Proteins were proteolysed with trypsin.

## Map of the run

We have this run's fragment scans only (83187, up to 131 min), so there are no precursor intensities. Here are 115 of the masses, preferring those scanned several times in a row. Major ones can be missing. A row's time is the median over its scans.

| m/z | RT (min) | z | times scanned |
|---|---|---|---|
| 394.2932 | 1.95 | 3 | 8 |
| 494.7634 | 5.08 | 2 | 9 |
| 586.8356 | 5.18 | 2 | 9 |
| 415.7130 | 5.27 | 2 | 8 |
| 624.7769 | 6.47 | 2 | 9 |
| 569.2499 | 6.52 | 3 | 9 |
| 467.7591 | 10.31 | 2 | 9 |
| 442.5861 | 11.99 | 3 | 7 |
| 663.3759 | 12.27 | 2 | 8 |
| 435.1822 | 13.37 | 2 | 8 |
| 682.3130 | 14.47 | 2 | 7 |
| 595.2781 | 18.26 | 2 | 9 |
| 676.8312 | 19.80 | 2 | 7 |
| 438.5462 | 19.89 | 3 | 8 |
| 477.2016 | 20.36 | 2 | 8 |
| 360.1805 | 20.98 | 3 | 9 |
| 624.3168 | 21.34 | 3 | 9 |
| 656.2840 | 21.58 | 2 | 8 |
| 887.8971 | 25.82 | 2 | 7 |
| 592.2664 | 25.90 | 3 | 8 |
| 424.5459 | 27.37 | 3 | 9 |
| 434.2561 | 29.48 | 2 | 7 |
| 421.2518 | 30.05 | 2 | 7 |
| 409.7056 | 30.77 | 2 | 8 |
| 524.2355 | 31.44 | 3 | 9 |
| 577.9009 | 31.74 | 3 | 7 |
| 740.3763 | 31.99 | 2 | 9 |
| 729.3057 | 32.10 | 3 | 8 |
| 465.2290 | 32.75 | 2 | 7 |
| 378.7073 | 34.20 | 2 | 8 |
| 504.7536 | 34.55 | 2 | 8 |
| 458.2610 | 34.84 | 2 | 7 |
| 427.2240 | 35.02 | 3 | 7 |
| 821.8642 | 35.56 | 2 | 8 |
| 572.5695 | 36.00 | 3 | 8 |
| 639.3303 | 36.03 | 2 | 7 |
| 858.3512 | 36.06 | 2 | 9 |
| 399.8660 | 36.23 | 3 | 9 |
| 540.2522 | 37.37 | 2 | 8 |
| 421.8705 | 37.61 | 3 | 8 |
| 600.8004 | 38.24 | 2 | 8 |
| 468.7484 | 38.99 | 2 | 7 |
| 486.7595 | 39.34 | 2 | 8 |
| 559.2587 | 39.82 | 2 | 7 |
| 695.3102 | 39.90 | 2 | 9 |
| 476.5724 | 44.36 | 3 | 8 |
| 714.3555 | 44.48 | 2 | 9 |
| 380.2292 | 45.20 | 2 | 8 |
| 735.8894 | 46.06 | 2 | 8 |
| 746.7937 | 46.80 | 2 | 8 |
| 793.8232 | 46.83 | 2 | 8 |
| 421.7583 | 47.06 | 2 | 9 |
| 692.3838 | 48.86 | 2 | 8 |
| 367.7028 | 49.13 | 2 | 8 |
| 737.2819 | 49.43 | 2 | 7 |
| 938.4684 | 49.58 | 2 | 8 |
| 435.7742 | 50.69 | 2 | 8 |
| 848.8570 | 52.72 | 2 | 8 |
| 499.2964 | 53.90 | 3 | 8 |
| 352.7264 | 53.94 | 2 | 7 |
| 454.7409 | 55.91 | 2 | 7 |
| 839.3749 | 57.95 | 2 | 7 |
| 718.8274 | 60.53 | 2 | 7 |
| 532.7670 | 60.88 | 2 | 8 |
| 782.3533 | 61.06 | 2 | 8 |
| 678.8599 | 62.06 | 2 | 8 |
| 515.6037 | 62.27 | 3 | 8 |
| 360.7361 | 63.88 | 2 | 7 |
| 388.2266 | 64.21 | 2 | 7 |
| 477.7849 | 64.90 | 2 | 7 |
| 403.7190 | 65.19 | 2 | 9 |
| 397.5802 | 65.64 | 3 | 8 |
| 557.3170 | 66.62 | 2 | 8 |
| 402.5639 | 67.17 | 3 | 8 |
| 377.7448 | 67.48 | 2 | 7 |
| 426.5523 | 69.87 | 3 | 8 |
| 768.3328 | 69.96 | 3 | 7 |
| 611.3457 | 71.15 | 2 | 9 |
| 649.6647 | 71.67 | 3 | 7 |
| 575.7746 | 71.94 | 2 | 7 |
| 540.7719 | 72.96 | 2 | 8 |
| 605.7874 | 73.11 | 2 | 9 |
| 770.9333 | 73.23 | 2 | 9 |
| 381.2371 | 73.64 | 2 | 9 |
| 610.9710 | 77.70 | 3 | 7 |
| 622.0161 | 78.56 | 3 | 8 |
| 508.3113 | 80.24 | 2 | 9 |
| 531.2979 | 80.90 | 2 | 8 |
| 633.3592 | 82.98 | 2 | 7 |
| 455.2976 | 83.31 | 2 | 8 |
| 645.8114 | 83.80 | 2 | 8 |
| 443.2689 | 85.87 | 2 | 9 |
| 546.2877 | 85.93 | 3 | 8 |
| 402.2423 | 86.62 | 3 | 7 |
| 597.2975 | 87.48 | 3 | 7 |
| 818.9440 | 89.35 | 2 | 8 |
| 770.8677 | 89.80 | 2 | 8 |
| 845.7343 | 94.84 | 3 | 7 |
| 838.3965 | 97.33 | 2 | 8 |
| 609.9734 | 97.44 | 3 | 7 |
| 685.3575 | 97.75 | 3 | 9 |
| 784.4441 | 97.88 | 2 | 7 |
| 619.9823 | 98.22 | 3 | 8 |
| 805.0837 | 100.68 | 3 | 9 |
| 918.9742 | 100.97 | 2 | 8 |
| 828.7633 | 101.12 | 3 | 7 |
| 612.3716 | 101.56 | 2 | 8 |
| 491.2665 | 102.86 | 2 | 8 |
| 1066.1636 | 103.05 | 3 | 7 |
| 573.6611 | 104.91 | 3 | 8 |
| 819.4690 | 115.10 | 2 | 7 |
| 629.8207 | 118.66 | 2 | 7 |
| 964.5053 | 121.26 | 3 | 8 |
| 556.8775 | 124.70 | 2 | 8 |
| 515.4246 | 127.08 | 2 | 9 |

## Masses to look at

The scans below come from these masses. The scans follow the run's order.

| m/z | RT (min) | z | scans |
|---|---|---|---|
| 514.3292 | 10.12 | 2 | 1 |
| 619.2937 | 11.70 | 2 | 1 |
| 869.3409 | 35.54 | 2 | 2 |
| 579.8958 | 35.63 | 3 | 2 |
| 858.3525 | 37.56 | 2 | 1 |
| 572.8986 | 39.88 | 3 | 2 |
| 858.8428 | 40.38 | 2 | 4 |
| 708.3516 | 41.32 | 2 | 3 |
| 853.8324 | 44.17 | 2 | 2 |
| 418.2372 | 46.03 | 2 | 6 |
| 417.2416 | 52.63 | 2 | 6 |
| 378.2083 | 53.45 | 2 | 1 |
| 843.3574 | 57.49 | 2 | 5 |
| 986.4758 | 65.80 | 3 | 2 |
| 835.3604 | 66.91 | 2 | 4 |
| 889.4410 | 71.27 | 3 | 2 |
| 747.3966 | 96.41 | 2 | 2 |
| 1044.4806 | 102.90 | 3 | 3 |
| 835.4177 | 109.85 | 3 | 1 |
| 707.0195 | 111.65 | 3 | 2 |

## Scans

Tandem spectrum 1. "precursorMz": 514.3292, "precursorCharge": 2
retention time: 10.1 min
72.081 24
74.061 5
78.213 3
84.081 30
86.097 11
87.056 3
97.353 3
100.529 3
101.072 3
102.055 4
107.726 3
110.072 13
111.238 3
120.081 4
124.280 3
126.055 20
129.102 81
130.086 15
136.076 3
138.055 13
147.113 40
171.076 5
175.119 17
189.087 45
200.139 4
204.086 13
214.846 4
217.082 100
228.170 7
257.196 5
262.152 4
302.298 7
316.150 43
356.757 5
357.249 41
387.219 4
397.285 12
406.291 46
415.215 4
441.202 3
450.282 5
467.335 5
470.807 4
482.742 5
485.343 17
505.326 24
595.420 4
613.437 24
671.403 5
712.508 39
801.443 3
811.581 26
Rank 1: SEVVKKPLK - 0.99
Peak labels:
72.081	imm(V)
84.081	imm(K-NH3)
86.097	imm(L/I)
102.055	imm(E)
129.102	y1-H2O
130.086	y1-NH3
147.113	y1
189.087	a2
217.082	b2
228.170	internal VK
257.196	internal KK
316.150	b3
356.757	y6^2
357.249	y3
406.291	y7^2
415.215	b4
467.335	y4-H2O
470.807	y8^2
485.343	y4
505.326	p-H2O^2
613.437	y5
671.403	b6
712.508	y6
811.581	y7

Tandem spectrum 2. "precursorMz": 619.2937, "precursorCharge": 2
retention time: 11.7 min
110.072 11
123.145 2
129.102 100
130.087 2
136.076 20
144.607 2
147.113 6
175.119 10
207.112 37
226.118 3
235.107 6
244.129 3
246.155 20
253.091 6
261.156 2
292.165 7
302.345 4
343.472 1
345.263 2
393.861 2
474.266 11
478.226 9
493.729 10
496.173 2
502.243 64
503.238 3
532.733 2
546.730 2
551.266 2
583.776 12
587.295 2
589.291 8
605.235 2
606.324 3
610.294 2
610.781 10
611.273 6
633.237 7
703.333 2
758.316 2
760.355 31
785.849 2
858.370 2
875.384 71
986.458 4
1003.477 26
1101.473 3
Rank 1: AYKDGNDVEAR - 0.99
Peak labels:
136.076	imm(Y)
175.119	y1
207.112	a2
235.107	b2
244.129	internal KD
246.155	y2
292.165	internal YK
474.266	y4
478.226	b4
493.729	y9-NH3^2
502.243	y9^2
583.776	y10^2
589.291	y5
610.294	p-H2O^2
610.781	p-NH3^2
703.333	y6
760.355	y7
875.384	y8
986.458	y9-NH3
1003.477	y9

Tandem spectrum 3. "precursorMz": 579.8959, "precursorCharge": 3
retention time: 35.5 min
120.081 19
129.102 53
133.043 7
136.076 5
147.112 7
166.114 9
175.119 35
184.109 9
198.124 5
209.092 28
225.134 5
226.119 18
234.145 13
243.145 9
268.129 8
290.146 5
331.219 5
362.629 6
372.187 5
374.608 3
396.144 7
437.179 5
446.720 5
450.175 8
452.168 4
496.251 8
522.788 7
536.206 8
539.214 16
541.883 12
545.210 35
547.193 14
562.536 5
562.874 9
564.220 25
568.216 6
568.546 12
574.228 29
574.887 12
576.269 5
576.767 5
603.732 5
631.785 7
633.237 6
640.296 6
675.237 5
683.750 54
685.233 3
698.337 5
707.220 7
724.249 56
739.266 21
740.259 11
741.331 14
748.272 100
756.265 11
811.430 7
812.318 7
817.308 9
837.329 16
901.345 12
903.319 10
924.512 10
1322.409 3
Rank 1: NKEC[Carbamidomethyl]EAFIC[Carbamidomethyl]NC[Carbamidomethyl]DR plus a sodium ion in place of a proton (+21.982 Da), site not determined - 0.90
Peak labels:
120.081	imm(F)
133.043	imm(C(cam))
175.119	y1
225.134	b2-H2O
226.119	b2-NH3
243.145	b2
290.146	y2
362.629	y5^2
372.187	b3
450.175	y3
541.883	y12^3
547.193	y4-NH3
564.220	y4
603.732	y9^2
675.237	y10-NH3^2
683.750	y10^2
707.220	y5-NH3
724.249	y5
739.266	y11-H2O^2
748.272	y11^2
812.318	y12^2
837.329	y6
901.345	b7

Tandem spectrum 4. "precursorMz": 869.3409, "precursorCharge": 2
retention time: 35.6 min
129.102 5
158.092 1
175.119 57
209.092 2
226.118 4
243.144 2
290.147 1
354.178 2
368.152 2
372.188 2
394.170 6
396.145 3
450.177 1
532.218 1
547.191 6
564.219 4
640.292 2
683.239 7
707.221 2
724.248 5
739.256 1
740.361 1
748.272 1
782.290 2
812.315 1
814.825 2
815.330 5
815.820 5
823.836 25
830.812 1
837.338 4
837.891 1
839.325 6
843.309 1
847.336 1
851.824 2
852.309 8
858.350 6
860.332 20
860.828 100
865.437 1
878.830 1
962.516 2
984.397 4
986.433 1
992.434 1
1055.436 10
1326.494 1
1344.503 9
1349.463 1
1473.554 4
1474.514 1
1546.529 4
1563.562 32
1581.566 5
The same neutral mass as scan 3, at another charge and at about the same time. A modification may sit on another residue here, which would move the fragments between the two sites. Recurring here: that scan's y1, y2, y3, y4, y5, y6, y11^2 and y12^2.
Rank 1: NKEC[Carbamidomethyl]EAFIC[Carbamidomethyl]NC[Carbamidomethyl]DR + a sodium ion in place of a proton (+21.982 Da) (site open) - 0.90
Peak labels:
158.092	y1-NH3
175.119	y1
226.118	b2-NH3
243.144	b2
290.147	y2
394.170	b3
450.177	y3
547.191	y4-NH3
564.219	y4
683.239	b5
707.221	y5-NH3
724.248	y5
739.256	y11-H2O^2
748.272	y11^2
782.290	b12^2
812.315	y12^2
837.338	y6
860.332	p-H2O^2
860.828	p-NH3^2
984.397	y7
1055.436	y8
1326.494	y10-H2O
1344.503	y10
1546.529	b12-NH3
1563.562	b12

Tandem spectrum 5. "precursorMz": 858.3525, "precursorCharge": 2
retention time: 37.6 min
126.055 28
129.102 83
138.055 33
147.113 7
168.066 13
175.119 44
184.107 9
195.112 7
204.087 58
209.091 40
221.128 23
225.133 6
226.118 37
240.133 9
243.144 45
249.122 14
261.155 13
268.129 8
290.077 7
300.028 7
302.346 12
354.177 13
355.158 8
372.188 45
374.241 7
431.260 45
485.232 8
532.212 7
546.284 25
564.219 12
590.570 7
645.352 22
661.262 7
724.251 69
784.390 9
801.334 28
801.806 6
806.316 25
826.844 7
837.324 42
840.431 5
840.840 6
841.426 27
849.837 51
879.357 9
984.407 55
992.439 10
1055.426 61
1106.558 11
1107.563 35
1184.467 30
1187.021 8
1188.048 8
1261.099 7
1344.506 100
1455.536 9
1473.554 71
Against scan 3, the neutral mass is about 21.98 Da lighter. Shared peaks include scan 3's b2, b3, y1, y4, y5 and y6. Moved by the same mass, divided by the ion's charge: scan 3's b7 to 879.357, y12^2 to 801.334.
Rank 1: NKEC[Carbamidomethyl]EAFIC[Carbamidomethyl]NC[Carbamidomethyl]DR - 0.99
Peak labels:
175.119	y1
225.133	b2-H2O
226.118	b2-NH3
243.144	b2
290.077	internal EC[Carbamidomethyl]
354.177	b3-H2O
355.158	b3-NH3
372.188	b3
532.212	b4
564.219	y4
661.262	b5
724.251	y5
801.334	y12^2
837.324	y6
849.837	p-NH3^2
879.357	b7
984.407	y7
992.439	b8
1055.426	y8
1184.467	y9
1344.506	y10
1455.536	y11-H2O
1473.554	y11

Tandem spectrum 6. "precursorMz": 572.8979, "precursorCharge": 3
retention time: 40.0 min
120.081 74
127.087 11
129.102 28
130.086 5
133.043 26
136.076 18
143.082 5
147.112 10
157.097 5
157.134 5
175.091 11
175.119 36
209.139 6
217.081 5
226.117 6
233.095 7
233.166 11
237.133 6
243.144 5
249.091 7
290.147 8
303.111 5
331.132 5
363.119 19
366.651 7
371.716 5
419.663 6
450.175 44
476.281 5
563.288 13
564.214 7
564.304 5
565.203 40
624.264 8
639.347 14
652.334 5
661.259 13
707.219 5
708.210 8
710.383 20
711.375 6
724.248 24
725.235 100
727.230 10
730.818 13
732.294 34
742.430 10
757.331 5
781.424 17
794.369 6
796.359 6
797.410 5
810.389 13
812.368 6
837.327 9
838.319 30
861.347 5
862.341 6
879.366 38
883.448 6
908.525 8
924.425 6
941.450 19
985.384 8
Compared with scan 5, the neutral mass is about 0.98 Da heavier. Shared peaks include that scan's b2, b5, b7 and y1. Shifted by that mass: scan 5's y4 to 565.203, y5 to 725.235, y6 to 838.319, y7 to 985.384.
Rank 1: NKEC[Carbamidomethyl]EAFIC[Carbamidomethyl]N[Deamidated]C[Carbamidomethyl]DR - 0.98
Peak labels:
120.081	imm(F)
133.043	imm(C(cam))
175.119	y1
217.081	y3-NH3^2
226.117	b2-NH3
243.144	b2
290.147	y2
331.132	b5^2
363.119	y5^2
366.651	b6^2
419.663	y6^2
450.175	y3
565.203	y4
661.259	b5
707.219	y5-H2O
708.210	y5-NH3
725.235	y5
732.294	b6
838.319	y6
861.347	b7-H2O
862.341	b7-NH3
879.366	b7
985.384	y7

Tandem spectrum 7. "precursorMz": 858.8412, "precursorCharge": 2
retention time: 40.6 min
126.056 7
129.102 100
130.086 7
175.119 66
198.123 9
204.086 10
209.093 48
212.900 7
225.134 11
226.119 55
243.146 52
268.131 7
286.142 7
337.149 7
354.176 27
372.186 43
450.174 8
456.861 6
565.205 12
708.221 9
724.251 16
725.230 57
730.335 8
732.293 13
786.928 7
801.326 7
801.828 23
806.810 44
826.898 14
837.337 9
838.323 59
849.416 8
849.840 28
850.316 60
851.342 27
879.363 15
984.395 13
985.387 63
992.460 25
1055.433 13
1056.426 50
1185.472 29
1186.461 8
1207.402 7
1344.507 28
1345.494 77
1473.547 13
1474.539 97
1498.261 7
Same neutral mass as scan 6, at another charge. Recurring here: scan 6's b6, b7, y1, y3, y4, y5, y6 and y7.
Rank 1: NKEC[Carbamidomethyl]EAFIC[Carbamidomethyl]N[Deamidated]C[Carbamidomethyl]DR - 0.98
Peak labels:
175.119	y1
225.134	b2-H2O
226.119	b2-NH3
243.146	b2
354.176	b3-H2O
372.186	b3
450.174	y3
565.205	y4
708.221	y5-NH3
725.230	y5
732.293	b6
801.828	y12^2
838.323	y6
849.840	p-H2O^2
850.316	p-NH3^2
879.363	b7
985.387	y7
992.460	b8
1056.426	y8
1185.472	y9
1345.494	y10
1474.539	y11

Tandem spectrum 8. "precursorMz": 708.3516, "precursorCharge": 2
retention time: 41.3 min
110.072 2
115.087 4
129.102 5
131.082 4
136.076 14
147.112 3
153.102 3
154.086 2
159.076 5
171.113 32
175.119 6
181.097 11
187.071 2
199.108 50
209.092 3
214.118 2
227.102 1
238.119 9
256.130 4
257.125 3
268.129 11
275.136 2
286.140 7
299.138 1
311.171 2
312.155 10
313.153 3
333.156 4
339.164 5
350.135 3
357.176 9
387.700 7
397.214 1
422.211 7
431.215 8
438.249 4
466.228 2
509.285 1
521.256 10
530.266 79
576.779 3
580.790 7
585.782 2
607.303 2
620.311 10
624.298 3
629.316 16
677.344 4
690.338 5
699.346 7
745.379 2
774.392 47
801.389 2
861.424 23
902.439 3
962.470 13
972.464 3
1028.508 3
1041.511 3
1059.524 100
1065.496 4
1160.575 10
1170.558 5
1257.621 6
Rank 1: GTPTPTSPGVC[Carbamidomethyl]SVR - 0.99
Peak labels:
131.082	a2
159.076	b2
171.113	internal TP-CO
175.119	y1
181.097	internal TP-H2O
199.108	internal TP
238.119	b3-H2O
256.130	b3
268.129	internal PTS-H2O
286.140	internal PTS
339.164	b4-H2O
357.176	b4
387.700	y7^2
422.211	y8-H2O^2
431.215	y8^2
521.256	y4
530.266	y10^2
580.790	y11^2
620.311	y5
624.298	b7-H2O
629.316	y12^2
677.344	y6
699.346	p-H2O^2
774.392	y7
861.424	y8
962.470	y9
1041.511	y10-H2O
1059.524	y10
1160.575	y11
1257.621	y12

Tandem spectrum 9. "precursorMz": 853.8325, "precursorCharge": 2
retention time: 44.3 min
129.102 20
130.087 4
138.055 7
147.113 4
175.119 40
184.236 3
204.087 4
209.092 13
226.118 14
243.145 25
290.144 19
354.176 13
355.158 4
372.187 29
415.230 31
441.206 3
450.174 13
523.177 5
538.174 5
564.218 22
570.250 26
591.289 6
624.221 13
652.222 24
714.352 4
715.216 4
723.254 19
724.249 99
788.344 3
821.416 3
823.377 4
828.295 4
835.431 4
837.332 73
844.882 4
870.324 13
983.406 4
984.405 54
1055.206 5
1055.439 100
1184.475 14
Relative to scan 5, this peptide measures about 9.04 Da lighter. The peaks in common include scan 5's b3, y1, y4, y5, y6, y7, y8 and y9. Moved by the same mass: that scan's b4 to 523.177, b5 to 652.222, b7 to 870.324, b8 to 983.406.
Rank 1: NKEC[Trioxidation]EAFIC[Carbamidomethyl]NC[Carbamidomethyl]DR - 0.90
Peak labels:
175.119	y1
226.118	b2-NH3
243.145	b2
290.144	y2
354.176	b3-H2O
355.158	b3-NH3
372.187	b3
450.174	y3
523.177	b4
564.218	y4
652.222	b5
723.254	b6
724.249	y5
837.332	y6
870.324	b7
983.406	b8
984.405	y7
1055.439	y8
1184.475	y9

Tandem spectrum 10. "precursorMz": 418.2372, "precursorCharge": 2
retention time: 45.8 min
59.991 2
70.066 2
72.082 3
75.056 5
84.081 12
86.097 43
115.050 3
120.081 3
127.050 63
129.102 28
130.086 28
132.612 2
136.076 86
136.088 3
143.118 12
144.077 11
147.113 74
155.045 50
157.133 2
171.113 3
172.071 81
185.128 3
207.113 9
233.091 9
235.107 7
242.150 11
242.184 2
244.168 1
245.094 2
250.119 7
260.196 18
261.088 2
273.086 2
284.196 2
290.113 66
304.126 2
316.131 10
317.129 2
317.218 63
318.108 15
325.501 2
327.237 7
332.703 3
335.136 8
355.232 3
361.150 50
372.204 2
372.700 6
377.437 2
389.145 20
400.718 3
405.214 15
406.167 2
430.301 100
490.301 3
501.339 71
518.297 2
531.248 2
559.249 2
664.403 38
Rank 1: GNYALGIK - 0.99
Peak labels:
84.081	imm(K-NH3)
86.097	imm(L/I)
129.102	y1-H2O
130.086	y1-NH3
136.076	imm(Y)
143.118	internal LG-CO
144.077	a2
147.113	y1
155.045	b2-NH3
157.133	internal AL-CO
171.113	internal LG
172.071	b2
185.128	internal AL
207.113	internal YA-CO
235.107	internal YA
242.150	internal ALG
242.184	y2-H2O
260.196	y2
284.196	internal LGI
317.218	y3
318.108	b3-NH3
332.703	y6^2
335.136	b3
355.232	internal ALGI
389.145	b4-NH3
405.214	internal YALG
406.167	b4
430.301	y4
501.339	y5
559.249	b6-NH3
664.403	y6

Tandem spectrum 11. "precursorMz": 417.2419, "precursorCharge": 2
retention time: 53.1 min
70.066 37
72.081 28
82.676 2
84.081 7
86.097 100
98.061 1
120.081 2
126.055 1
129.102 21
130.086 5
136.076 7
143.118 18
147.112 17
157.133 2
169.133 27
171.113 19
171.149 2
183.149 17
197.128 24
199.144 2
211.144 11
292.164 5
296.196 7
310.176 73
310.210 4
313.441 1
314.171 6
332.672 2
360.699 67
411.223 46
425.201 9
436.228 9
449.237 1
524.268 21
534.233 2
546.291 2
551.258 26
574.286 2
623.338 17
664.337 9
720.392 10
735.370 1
Rank 1: LPVVDYK - 0.99
Peak labels:
70.066	imm(P)
72.081	imm(V)
84.081	imm(K-NH3)
86.097	imm(L/I)
129.102	y1-H2O
130.086	y1-NH3
136.076	imm(Y)
147.112	y1
169.133	internal PV-CO
171.149	internal VV-CO
183.149	a2
197.128	internal PV
199.144	internal VV
211.144	b2
292.164	y2-H2O
296.196	internal PVV
310.176	y2
310.210	b3
314.171	internal VVD
360.699	y6^2
411.223	internal PVVD
425.201	y3
524.268	y4
574.286	internal PVVDY
623.338	y5
720.392	y6

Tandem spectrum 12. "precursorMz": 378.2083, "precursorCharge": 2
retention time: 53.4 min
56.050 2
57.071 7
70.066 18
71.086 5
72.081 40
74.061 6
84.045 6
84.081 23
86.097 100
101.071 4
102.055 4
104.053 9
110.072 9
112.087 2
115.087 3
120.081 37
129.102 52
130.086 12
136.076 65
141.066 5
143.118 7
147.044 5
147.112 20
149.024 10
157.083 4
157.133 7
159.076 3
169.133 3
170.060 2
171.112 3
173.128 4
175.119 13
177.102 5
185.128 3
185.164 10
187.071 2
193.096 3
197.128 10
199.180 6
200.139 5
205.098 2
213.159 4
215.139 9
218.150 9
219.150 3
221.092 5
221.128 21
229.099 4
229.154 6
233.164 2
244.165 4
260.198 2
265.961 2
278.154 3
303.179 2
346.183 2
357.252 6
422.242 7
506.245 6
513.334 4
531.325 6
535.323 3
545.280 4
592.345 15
Rank 1: YGIGFAK - 0.95
Peak labels:
84.081	imm(K-NH3)
86.097	imm(L/I)
120.081	imm(F)
129.102	y1-H2O
130.086	y1-NH3
136.076	imm(Y)
143.118	internal GI-CO
147.112	y1
171.112	internal GI
177.102	internal GF-CO
193.096	a2
200.139	y2-H2O
205.098	internal GF
218.150	y2
221.092	b2
422.242	y4
535.323	y5
592.345	y6

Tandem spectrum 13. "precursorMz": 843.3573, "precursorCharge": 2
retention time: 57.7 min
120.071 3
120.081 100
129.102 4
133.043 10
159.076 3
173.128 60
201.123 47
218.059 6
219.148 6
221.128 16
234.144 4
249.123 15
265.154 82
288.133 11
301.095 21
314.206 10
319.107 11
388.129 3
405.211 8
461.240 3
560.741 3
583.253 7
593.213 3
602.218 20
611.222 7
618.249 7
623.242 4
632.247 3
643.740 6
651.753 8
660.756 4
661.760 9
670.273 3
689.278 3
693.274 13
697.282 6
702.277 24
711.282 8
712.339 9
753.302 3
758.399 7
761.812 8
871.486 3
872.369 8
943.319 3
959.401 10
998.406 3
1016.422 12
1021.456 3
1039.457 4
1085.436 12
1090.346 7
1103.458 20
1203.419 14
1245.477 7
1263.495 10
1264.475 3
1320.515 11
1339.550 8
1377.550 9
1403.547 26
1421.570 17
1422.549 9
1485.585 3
Rank 1: TVLM[Oxidation]NHC[Carbamidomethyl]SGSC[Carbamidomethyl]GTFV - 0.98
Peak labels:
120.081	imm(F)
133.043	imm(C(cam))
159.076	internal GT
173.128	a2
201.123	b2
218.059	internal C[Carbamidomethyl]G
221.128	internal TF-CO
249.123	internal TF
265.154	y2
301.095	internal C[Carbamidomethyl]GT-H2O
314.206	b3
319.107	internal C[Carbamidomethyl]GT
405.211	y4-H2O
461.240	b4
583.253	y5
623.242	b11-H2O^2
632.247	b11^2
651.753	b12-H2O^2
660.756	b12^2
702.277	b13-H2O^2
711.282	b13^2
712.339	b6
872.369	b7
959.401	b8
998.406	b9-H2O
1016.422	b9
1039.457	b10-CH4SO
1085.436	b10-H2O
1103.458	b10
1245.477	b11-H2O
1263.495	b11
1320.515	b12
1403.547	b13-H2O
1421.570	b13
1485.585	y13

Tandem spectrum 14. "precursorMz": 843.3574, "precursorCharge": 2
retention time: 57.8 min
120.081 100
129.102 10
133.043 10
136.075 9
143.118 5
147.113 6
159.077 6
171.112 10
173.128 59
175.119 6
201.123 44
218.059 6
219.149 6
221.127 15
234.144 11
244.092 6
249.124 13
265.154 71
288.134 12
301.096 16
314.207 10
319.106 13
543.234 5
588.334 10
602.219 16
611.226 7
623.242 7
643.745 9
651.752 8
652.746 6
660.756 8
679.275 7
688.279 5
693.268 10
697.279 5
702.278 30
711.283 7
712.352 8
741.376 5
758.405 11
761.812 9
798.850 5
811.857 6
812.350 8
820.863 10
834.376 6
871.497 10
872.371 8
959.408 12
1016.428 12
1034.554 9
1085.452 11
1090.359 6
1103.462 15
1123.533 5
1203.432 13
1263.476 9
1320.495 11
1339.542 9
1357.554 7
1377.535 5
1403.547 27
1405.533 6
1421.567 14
The same precursor as scan 13 and at about the same time. Recurring here: that scan's b9, b10, b11, b12, b12^2, b13, b13^2 and y2.
Rank 1: TVLM[Oxidation]NHC[Carbamidomethyl]SGSC[Carbamidomethyl]GTFV - 0.95
Peak labels:
120.081	imm(F)
133.043	imm(C(cam))
159.077	internal GT
173.128	a2
201.123	b2
218.059	internal C[Carbamidomethyl]G
221.127	internal TF-CO
249.124	internal TF
265.154	y2
301.096	internal C[Carbamidomethyl]GT-H2O
314.207	b3
319.106	internal C[Carbamidomethyl]GT
543.234	b10-H2O^2
623.242	b11-H2O^2
651.752	b12-H2O^2
660.756	b12^2
702.278	b13-H2O^2
711.283	b13^2
712.352	b6
872.371	b7
959.408	b8
1016.428	b9
1085.452	b10-H2O
1103.462	b10
1263.476	b11
1320.495	b12
1357.554	b13-CH4SO
1403.547	b13-H2O
1421.567	b13

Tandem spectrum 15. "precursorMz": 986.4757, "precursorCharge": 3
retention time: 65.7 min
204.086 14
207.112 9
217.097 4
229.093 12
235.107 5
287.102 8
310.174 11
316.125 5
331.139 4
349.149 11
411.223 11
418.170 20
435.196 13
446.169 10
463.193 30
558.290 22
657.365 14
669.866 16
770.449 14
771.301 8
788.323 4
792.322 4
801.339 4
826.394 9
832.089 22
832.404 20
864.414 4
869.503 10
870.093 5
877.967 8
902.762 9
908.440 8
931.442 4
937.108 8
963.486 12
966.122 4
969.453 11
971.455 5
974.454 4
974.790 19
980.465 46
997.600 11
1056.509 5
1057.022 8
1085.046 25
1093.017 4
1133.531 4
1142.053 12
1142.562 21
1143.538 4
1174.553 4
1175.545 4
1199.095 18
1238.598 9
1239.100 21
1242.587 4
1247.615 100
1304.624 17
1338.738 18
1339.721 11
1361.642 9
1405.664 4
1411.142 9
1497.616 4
Rank 1: FSNNPNNGGEGDRGTTPEDKVIVFTYK via the M+1 peak - 0.99
Peak labels:
207.112	a2
217.097	b2-H2O
229.093	internal NN
235.107	b2
310.174	y2
316.125	internal SNN
331.139	b3-H2O
349.149	b3
411.223	y3
435.196	a4
446.169	b4-NH3
463.193	b4
558.290	y4
657.365	y5
669.866	y11^2
770.449	y6
771.301	b7-NH3
788.323	b7
801.339	b16-NH3^2
869.503	y7
870.093	y24^3
937.108	y26^3
963.486	y17^2
980.465	p-NH3^3
997.600	y8
1085.046	y20^2
1133.531	y21-NH3^2
1142.053	y21^2
1142.562	y21^2+i
1199.095	y22^2
1238.598	y23-H2O^2
1239.100	y23-NH3^2
1247.615	y23^2
1304.624	y24^2
1338.738	y11
1361.642	y25^2
1405.664	b26^2

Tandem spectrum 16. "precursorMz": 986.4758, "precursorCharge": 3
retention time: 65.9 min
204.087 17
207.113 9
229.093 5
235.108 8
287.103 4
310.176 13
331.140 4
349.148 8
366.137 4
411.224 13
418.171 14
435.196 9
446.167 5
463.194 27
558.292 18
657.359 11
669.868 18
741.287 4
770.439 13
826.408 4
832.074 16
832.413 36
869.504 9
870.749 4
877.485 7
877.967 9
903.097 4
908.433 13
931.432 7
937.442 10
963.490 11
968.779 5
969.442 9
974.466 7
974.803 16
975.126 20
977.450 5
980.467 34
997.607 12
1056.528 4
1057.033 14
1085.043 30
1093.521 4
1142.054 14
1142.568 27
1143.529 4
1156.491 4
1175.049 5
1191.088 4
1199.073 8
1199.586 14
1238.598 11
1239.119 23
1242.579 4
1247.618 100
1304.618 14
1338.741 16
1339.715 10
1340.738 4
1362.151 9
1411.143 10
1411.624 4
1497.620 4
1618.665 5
Rank 1: FSNNPNNGGEGDRGTTPEDKVIVFTYK via the M+1 peak - 0.98
Peak labels:
207.113	a2
229.093	internal NN
235.108	b2
310.176	y2
331.140	b3-H2O
349.148	b3
411.224	y3
435.196	a4
446.167	b4-NH3
463.194	b4
558.292	y4
657.359	y5
669.868	y11^2
770.439	y6
869.504	y7
877.485	y15^2
963.490	y17^2
980.467	p-NH3^3
997.607	y8
1056.528	y19^2
1057.033	y19^2+i
1085.043	y20^2
1142.054	y21^2
1199.073	y22^2
1238.598	y23-H2O^2
1239.119	y23-NH3^2
1247.618	y23^2
1304.618	y24^2
1338.741	y11
1618.665	b16

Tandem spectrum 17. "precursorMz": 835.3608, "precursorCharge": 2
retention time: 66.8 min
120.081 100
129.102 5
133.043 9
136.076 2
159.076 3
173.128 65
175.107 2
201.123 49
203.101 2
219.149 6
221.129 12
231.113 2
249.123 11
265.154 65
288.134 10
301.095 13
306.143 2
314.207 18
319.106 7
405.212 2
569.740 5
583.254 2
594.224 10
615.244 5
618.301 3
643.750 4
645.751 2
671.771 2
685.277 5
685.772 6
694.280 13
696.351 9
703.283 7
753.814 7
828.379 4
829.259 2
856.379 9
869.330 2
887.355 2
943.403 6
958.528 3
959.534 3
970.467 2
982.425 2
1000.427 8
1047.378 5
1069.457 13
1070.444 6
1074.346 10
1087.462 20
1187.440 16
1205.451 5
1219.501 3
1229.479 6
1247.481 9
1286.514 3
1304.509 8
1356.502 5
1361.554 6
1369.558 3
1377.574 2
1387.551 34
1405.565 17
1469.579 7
Relative to scan 13, the neutral mass is about 15.99 Da lighter. The peaks in common include that scan's b2, b3, y2 and y5. Moved by the same mass: scan 13's b6 to 696.351, b7 to 856.379, b8 to 943.403, b9 to 1000.427, b10 to 1087.462.
Rank 1: TVLMNHC[Carbamidomethyl]SGSC[Carbamidomethyl]GTFV - 0.99
Peak labels:
120.081	imm(F)
133.043	imm(C(cam))
159.076	internal GT
173.128	a2
201.123	b2
221.129	internal TF-CO
231.113	internal TF-H2O
249.123	internal TF
265.154	y2
288.134	internal GTF-H2O
301.095	internal C[Carbamidomethyl]GT-H2O
306.143	internal GTF
314.207	b3
319.106	internal C[Carbamidomethyl]GT
405.212	y4-H2O
583.254	y5
615.244	b11-H2O^2
643.750	b12-H2O^2
694.280	b13-H2O^2
696.351	b6
703.283	b13^2
828.379	a7
856.379	b7
943.403	b8
982.425	b9-H2O
1000.427	b9
1069.457	b10-H2O
1070.444	b10-NH3
1087.462	b10
1219.501	a11
1229.479	b11-H2O
1247.481	b11
1286.514	b12-H2O
1304.509	b12
1356.502	y12
1377.574	a13
1387.551	b13-H2O
1405.565	b13
1469.579	y13

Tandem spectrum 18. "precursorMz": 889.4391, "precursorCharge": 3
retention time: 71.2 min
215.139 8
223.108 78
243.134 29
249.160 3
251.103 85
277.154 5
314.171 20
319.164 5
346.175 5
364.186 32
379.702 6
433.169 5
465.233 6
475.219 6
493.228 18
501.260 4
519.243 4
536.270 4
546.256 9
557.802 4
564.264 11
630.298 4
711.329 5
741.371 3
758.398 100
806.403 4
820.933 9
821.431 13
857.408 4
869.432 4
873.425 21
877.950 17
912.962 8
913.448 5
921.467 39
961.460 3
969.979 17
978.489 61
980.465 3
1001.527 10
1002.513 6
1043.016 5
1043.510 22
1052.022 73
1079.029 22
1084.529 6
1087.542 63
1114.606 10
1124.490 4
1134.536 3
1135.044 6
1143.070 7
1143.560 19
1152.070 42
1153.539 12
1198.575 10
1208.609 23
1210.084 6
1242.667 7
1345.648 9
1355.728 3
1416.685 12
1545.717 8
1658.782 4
Rank 1: SYLEAFNSNGNNLQLKDPTC[Carbamidomethyl]RPK - 0.99
Peak labels:
215.139	internal LE-CO
223.108	a2
243.134	internal LE
249.160	internal YL-CO
251.103	b2
277.154	internal YL
314.171	internal LEA
346.175	b3-H2O
364.186	b3
379.702	y6^2
465.233	a4
475.219	b4-H2O
493.228	b4
501.260	y8^2
536.270	a5
546.256	b5-H2O
557.802	y9^2
564.264	b5
711.329	b6
741.371	y6-NH3
758.398	y6
820.933	y14^2
821.431	y14^2+i
869.432	y15-NH3^2
873.425	y7
877.950	y15^2
912.962	y16-NH3^2
921.467	y16^2
969.979	y17-NH3^2
978.489	y17^2
1001.527	y8
1043.016	y18-H2O^2
1043.510	y18-NH3^2
1052.022	y18^2
1079.029	y19-NH3^2
1087.542	y19^2
1114.606	y9
1143.070	y20-H2O^2
1143.560	y20-NH3^2
1152.070	y20^2
1208.609	y21^2
1242.667	y10
1355.728	y11

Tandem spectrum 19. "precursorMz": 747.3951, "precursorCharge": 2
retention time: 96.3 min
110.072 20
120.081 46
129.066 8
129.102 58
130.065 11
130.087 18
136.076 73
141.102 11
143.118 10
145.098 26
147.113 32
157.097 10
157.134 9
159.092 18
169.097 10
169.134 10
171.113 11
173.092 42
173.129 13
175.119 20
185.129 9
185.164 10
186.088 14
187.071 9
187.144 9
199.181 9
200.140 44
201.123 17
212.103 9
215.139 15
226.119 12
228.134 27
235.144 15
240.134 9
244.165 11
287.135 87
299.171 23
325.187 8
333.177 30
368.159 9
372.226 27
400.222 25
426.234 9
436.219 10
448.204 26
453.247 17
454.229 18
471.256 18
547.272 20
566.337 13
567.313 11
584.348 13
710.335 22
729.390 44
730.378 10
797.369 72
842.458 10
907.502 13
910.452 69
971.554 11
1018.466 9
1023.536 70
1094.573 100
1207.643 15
Rank 1: TANIALISYVDGEK - 0.99
Peak labels:
129.102	y1-H2O
130.087	y1-NH3
136.076	imm(Y)
145.098	a2
147.113	y1
157.134	internal IA-CO
173.092	b2
173.129	internal IS-CO
185.129	internal IA
186.088	internal AN
187.071	internal GE
200.140	internal NI-CO
201.123	internal IS
228.134	internal NI
287.135	b3
299.171	internal ANI
333.177	y3
372.226	a4
400.222	b4
448.204	y4
453.247	b5-H2O
454.229	b5-NH3
471.256	b5
547.272	y5
567.313	b6-NH3
710.335	y6
797.369	y7
910.452	y8
1023.536	y9
1094.573	y10

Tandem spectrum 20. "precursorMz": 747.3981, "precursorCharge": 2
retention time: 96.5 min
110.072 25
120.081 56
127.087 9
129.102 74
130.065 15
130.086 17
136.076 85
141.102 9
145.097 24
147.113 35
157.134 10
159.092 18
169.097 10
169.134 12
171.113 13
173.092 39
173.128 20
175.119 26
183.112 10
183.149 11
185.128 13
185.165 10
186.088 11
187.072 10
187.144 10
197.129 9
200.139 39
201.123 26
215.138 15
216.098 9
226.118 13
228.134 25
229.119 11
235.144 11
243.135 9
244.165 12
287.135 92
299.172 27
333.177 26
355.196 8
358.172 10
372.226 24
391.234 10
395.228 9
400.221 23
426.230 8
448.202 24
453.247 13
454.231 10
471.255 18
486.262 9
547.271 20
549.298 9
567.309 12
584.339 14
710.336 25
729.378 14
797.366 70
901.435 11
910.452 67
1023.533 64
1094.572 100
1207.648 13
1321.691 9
Same precursor as scan 19 and at about the same time. The peaks in common include scan 19's y3, y4, y5, y6, y7, y8, y9 and y10.
Rank 1: TANIALISYVDGEK - 0.99
Peak labels:
129.102	y1-H2O
130.086	y1-NH3
136.076	imm(Y)
145.097	a2
147.113	y1
157.134	internal IA-CO
173.092	b2
173.128	internal IS-CO
183.112	internal IS-H2O
185.128	internal IA
186.088	internal AN
187.072	internal GE
200.139	internal NI-CO
201.123	internal IS
228.134	internal NI
287.135	b3
299.172	internal ANI
333.177	y3
372.226	a4
400.221	b4
448.202	y4
453.247	b5-H2O
454.231	b5-NH3
471.255	b5
547.271	y5
567.309	b6-NH3
584.339	b6
710.336	y6
797.366	y7
910.452	y8
1023.533	y9
1094.572	y10
1207.648	y11
1321.691	y12

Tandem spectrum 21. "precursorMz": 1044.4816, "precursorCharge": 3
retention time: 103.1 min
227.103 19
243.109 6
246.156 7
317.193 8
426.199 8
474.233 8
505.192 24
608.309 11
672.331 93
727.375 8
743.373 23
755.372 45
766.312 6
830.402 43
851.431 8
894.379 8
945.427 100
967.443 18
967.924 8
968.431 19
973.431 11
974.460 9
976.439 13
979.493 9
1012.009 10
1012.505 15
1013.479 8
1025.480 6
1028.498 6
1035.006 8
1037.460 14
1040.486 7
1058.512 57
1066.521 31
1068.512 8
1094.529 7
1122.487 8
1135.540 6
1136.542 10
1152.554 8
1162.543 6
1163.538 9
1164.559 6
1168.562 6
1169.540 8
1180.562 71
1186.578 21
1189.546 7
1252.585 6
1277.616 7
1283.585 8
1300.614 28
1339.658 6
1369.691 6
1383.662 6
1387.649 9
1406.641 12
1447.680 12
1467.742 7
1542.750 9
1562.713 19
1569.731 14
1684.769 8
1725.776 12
Rank 1: VLHEEFPDVNPEYDFNQIDSAPEEAAR - 0.99
Peak labels:
227.103	internal PE
243.109	internal NQ
246.156	y2
317.193	y3
426.199	internal PDVN
505.192	internal PEYD
608.309	b5
672.331	y6
727.375	a6
743.373	y7
755.372	b6
830.402	y8
945.427	y9
967.443	b8
967.924	y17-NH3^2
973.431	b16^2
976.439	y17^2
1037.460	b17^2
1058.512	y10
1066.521	b9
1162.543	b10-H2O
1163.538	b10-NH3
1168.562	y11-H2O
1169.540	y11-NH3
1180.562	b10
1186.578	y11
1277.616	b11
1283.585	y12-NH3
1300.614	y12
1447.680	y13
1562.713	y14
1569.731	b13
1684.769	b14
1725.776	y15

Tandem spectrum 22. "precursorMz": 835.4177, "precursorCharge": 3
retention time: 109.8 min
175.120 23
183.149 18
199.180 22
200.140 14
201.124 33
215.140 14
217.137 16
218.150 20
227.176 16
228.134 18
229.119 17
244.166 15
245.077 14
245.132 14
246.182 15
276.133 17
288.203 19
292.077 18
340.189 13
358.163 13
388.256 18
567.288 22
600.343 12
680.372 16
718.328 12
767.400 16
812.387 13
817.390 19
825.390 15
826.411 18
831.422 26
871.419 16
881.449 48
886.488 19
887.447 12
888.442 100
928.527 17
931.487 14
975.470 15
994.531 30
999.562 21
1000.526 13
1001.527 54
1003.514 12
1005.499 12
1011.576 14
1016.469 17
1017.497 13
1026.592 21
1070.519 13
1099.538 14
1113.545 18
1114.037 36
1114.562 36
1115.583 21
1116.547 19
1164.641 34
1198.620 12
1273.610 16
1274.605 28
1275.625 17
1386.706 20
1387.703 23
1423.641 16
Rank 1: MC[Carbamidomethyl]PIETPEGPNIGLINSLASYAR via the M+1 peak - 0.90
Peak labels:
175.120	y1
292.077	b2
340.189	internal PIE
567.288	y5
680.372	y6
767.400	y7
881.449	y8
886.488	y17^2
994.531	y9
1001.527	y19^2
1164.641	y11

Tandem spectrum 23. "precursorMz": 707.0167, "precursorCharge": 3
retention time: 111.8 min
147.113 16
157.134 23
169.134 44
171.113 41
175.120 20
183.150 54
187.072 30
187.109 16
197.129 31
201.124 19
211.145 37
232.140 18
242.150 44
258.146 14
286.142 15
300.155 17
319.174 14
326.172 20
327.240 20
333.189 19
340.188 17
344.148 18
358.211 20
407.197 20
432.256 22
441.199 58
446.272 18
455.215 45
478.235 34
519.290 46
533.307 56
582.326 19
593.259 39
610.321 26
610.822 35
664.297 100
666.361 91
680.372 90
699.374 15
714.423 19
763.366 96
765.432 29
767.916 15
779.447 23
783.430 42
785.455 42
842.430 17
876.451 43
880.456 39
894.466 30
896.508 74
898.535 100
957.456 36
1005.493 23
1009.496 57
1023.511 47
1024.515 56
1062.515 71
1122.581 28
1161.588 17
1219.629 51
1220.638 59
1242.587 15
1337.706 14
Rank 1: no reliable match

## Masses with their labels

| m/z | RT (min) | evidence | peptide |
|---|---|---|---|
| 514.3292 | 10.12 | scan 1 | SEVVKKPLK |
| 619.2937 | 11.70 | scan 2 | AYKDGNDVEAR |
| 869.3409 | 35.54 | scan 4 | NKEC[Carbamidomethyl]EAFIC[Carbamidomethyl]NC[Carbamidomethyl]DR, carrying a sodium ion in place of a proton (+21.982 Da) at an undetermined site |
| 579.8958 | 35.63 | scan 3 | NKEC[Carbamidomethyl]EAFIC[Carbamidomethyl]NC[Carbamidomethyl]DR with a sodium ion in place of a proton (+21.982 Da); the site is not settled |
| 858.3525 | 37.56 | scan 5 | NKEC[Carbamidomethyl]EAFIC[Carbamidomethyl]NC[Carbamidomethyl]DR |
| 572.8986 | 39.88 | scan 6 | NKEC[Carbamidomethyl]EAFIC[Carbamidomethyl]N[Deamidated]C[Carbamidomethyl]DR |
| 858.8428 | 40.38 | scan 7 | NKEC[Carbamidomethyl]EAFIC[Carbamidomethyl]N[Deamidated]C[Carbamidomethyl]DR |
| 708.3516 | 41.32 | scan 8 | GTPTPTSPGVC[Carbamidomethyl]SVR |
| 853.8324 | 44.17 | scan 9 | NKEC[Trioxidation]EAFIC[Carbamidomethyl]NC[Carbamidomethyl]DR |
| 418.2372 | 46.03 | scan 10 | GNYALGIK |
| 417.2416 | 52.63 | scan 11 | LPVVDYK |
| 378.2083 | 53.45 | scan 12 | YGIGFAK |
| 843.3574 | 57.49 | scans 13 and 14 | TVLM[Oxidation]NHC[Carbamidomethyl]SGSC[Carbamidomethyl]GTFV |
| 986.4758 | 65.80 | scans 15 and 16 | FSNNPNNGGEGDRGTTPEDKVIVFTYK via the M+1 peak |
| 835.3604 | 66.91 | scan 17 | TVLMNHC[Carbamidomethyl]SGSC[Carbamidomethyl]GTFV |
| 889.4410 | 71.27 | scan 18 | SYLEAFNSNGNNLQLKDPTC[Carbamidomethyl]RPK |
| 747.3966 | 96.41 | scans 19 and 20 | TANIALISYVDGEK |
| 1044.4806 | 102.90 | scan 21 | VLHEEFPDVNPEYDFNQIDSAPEEAAR |
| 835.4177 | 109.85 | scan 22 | MC[Carbamidomethyl]PIETPEGPNIGLINSLASYAR via the M+1 peak |
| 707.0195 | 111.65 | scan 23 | unassigned |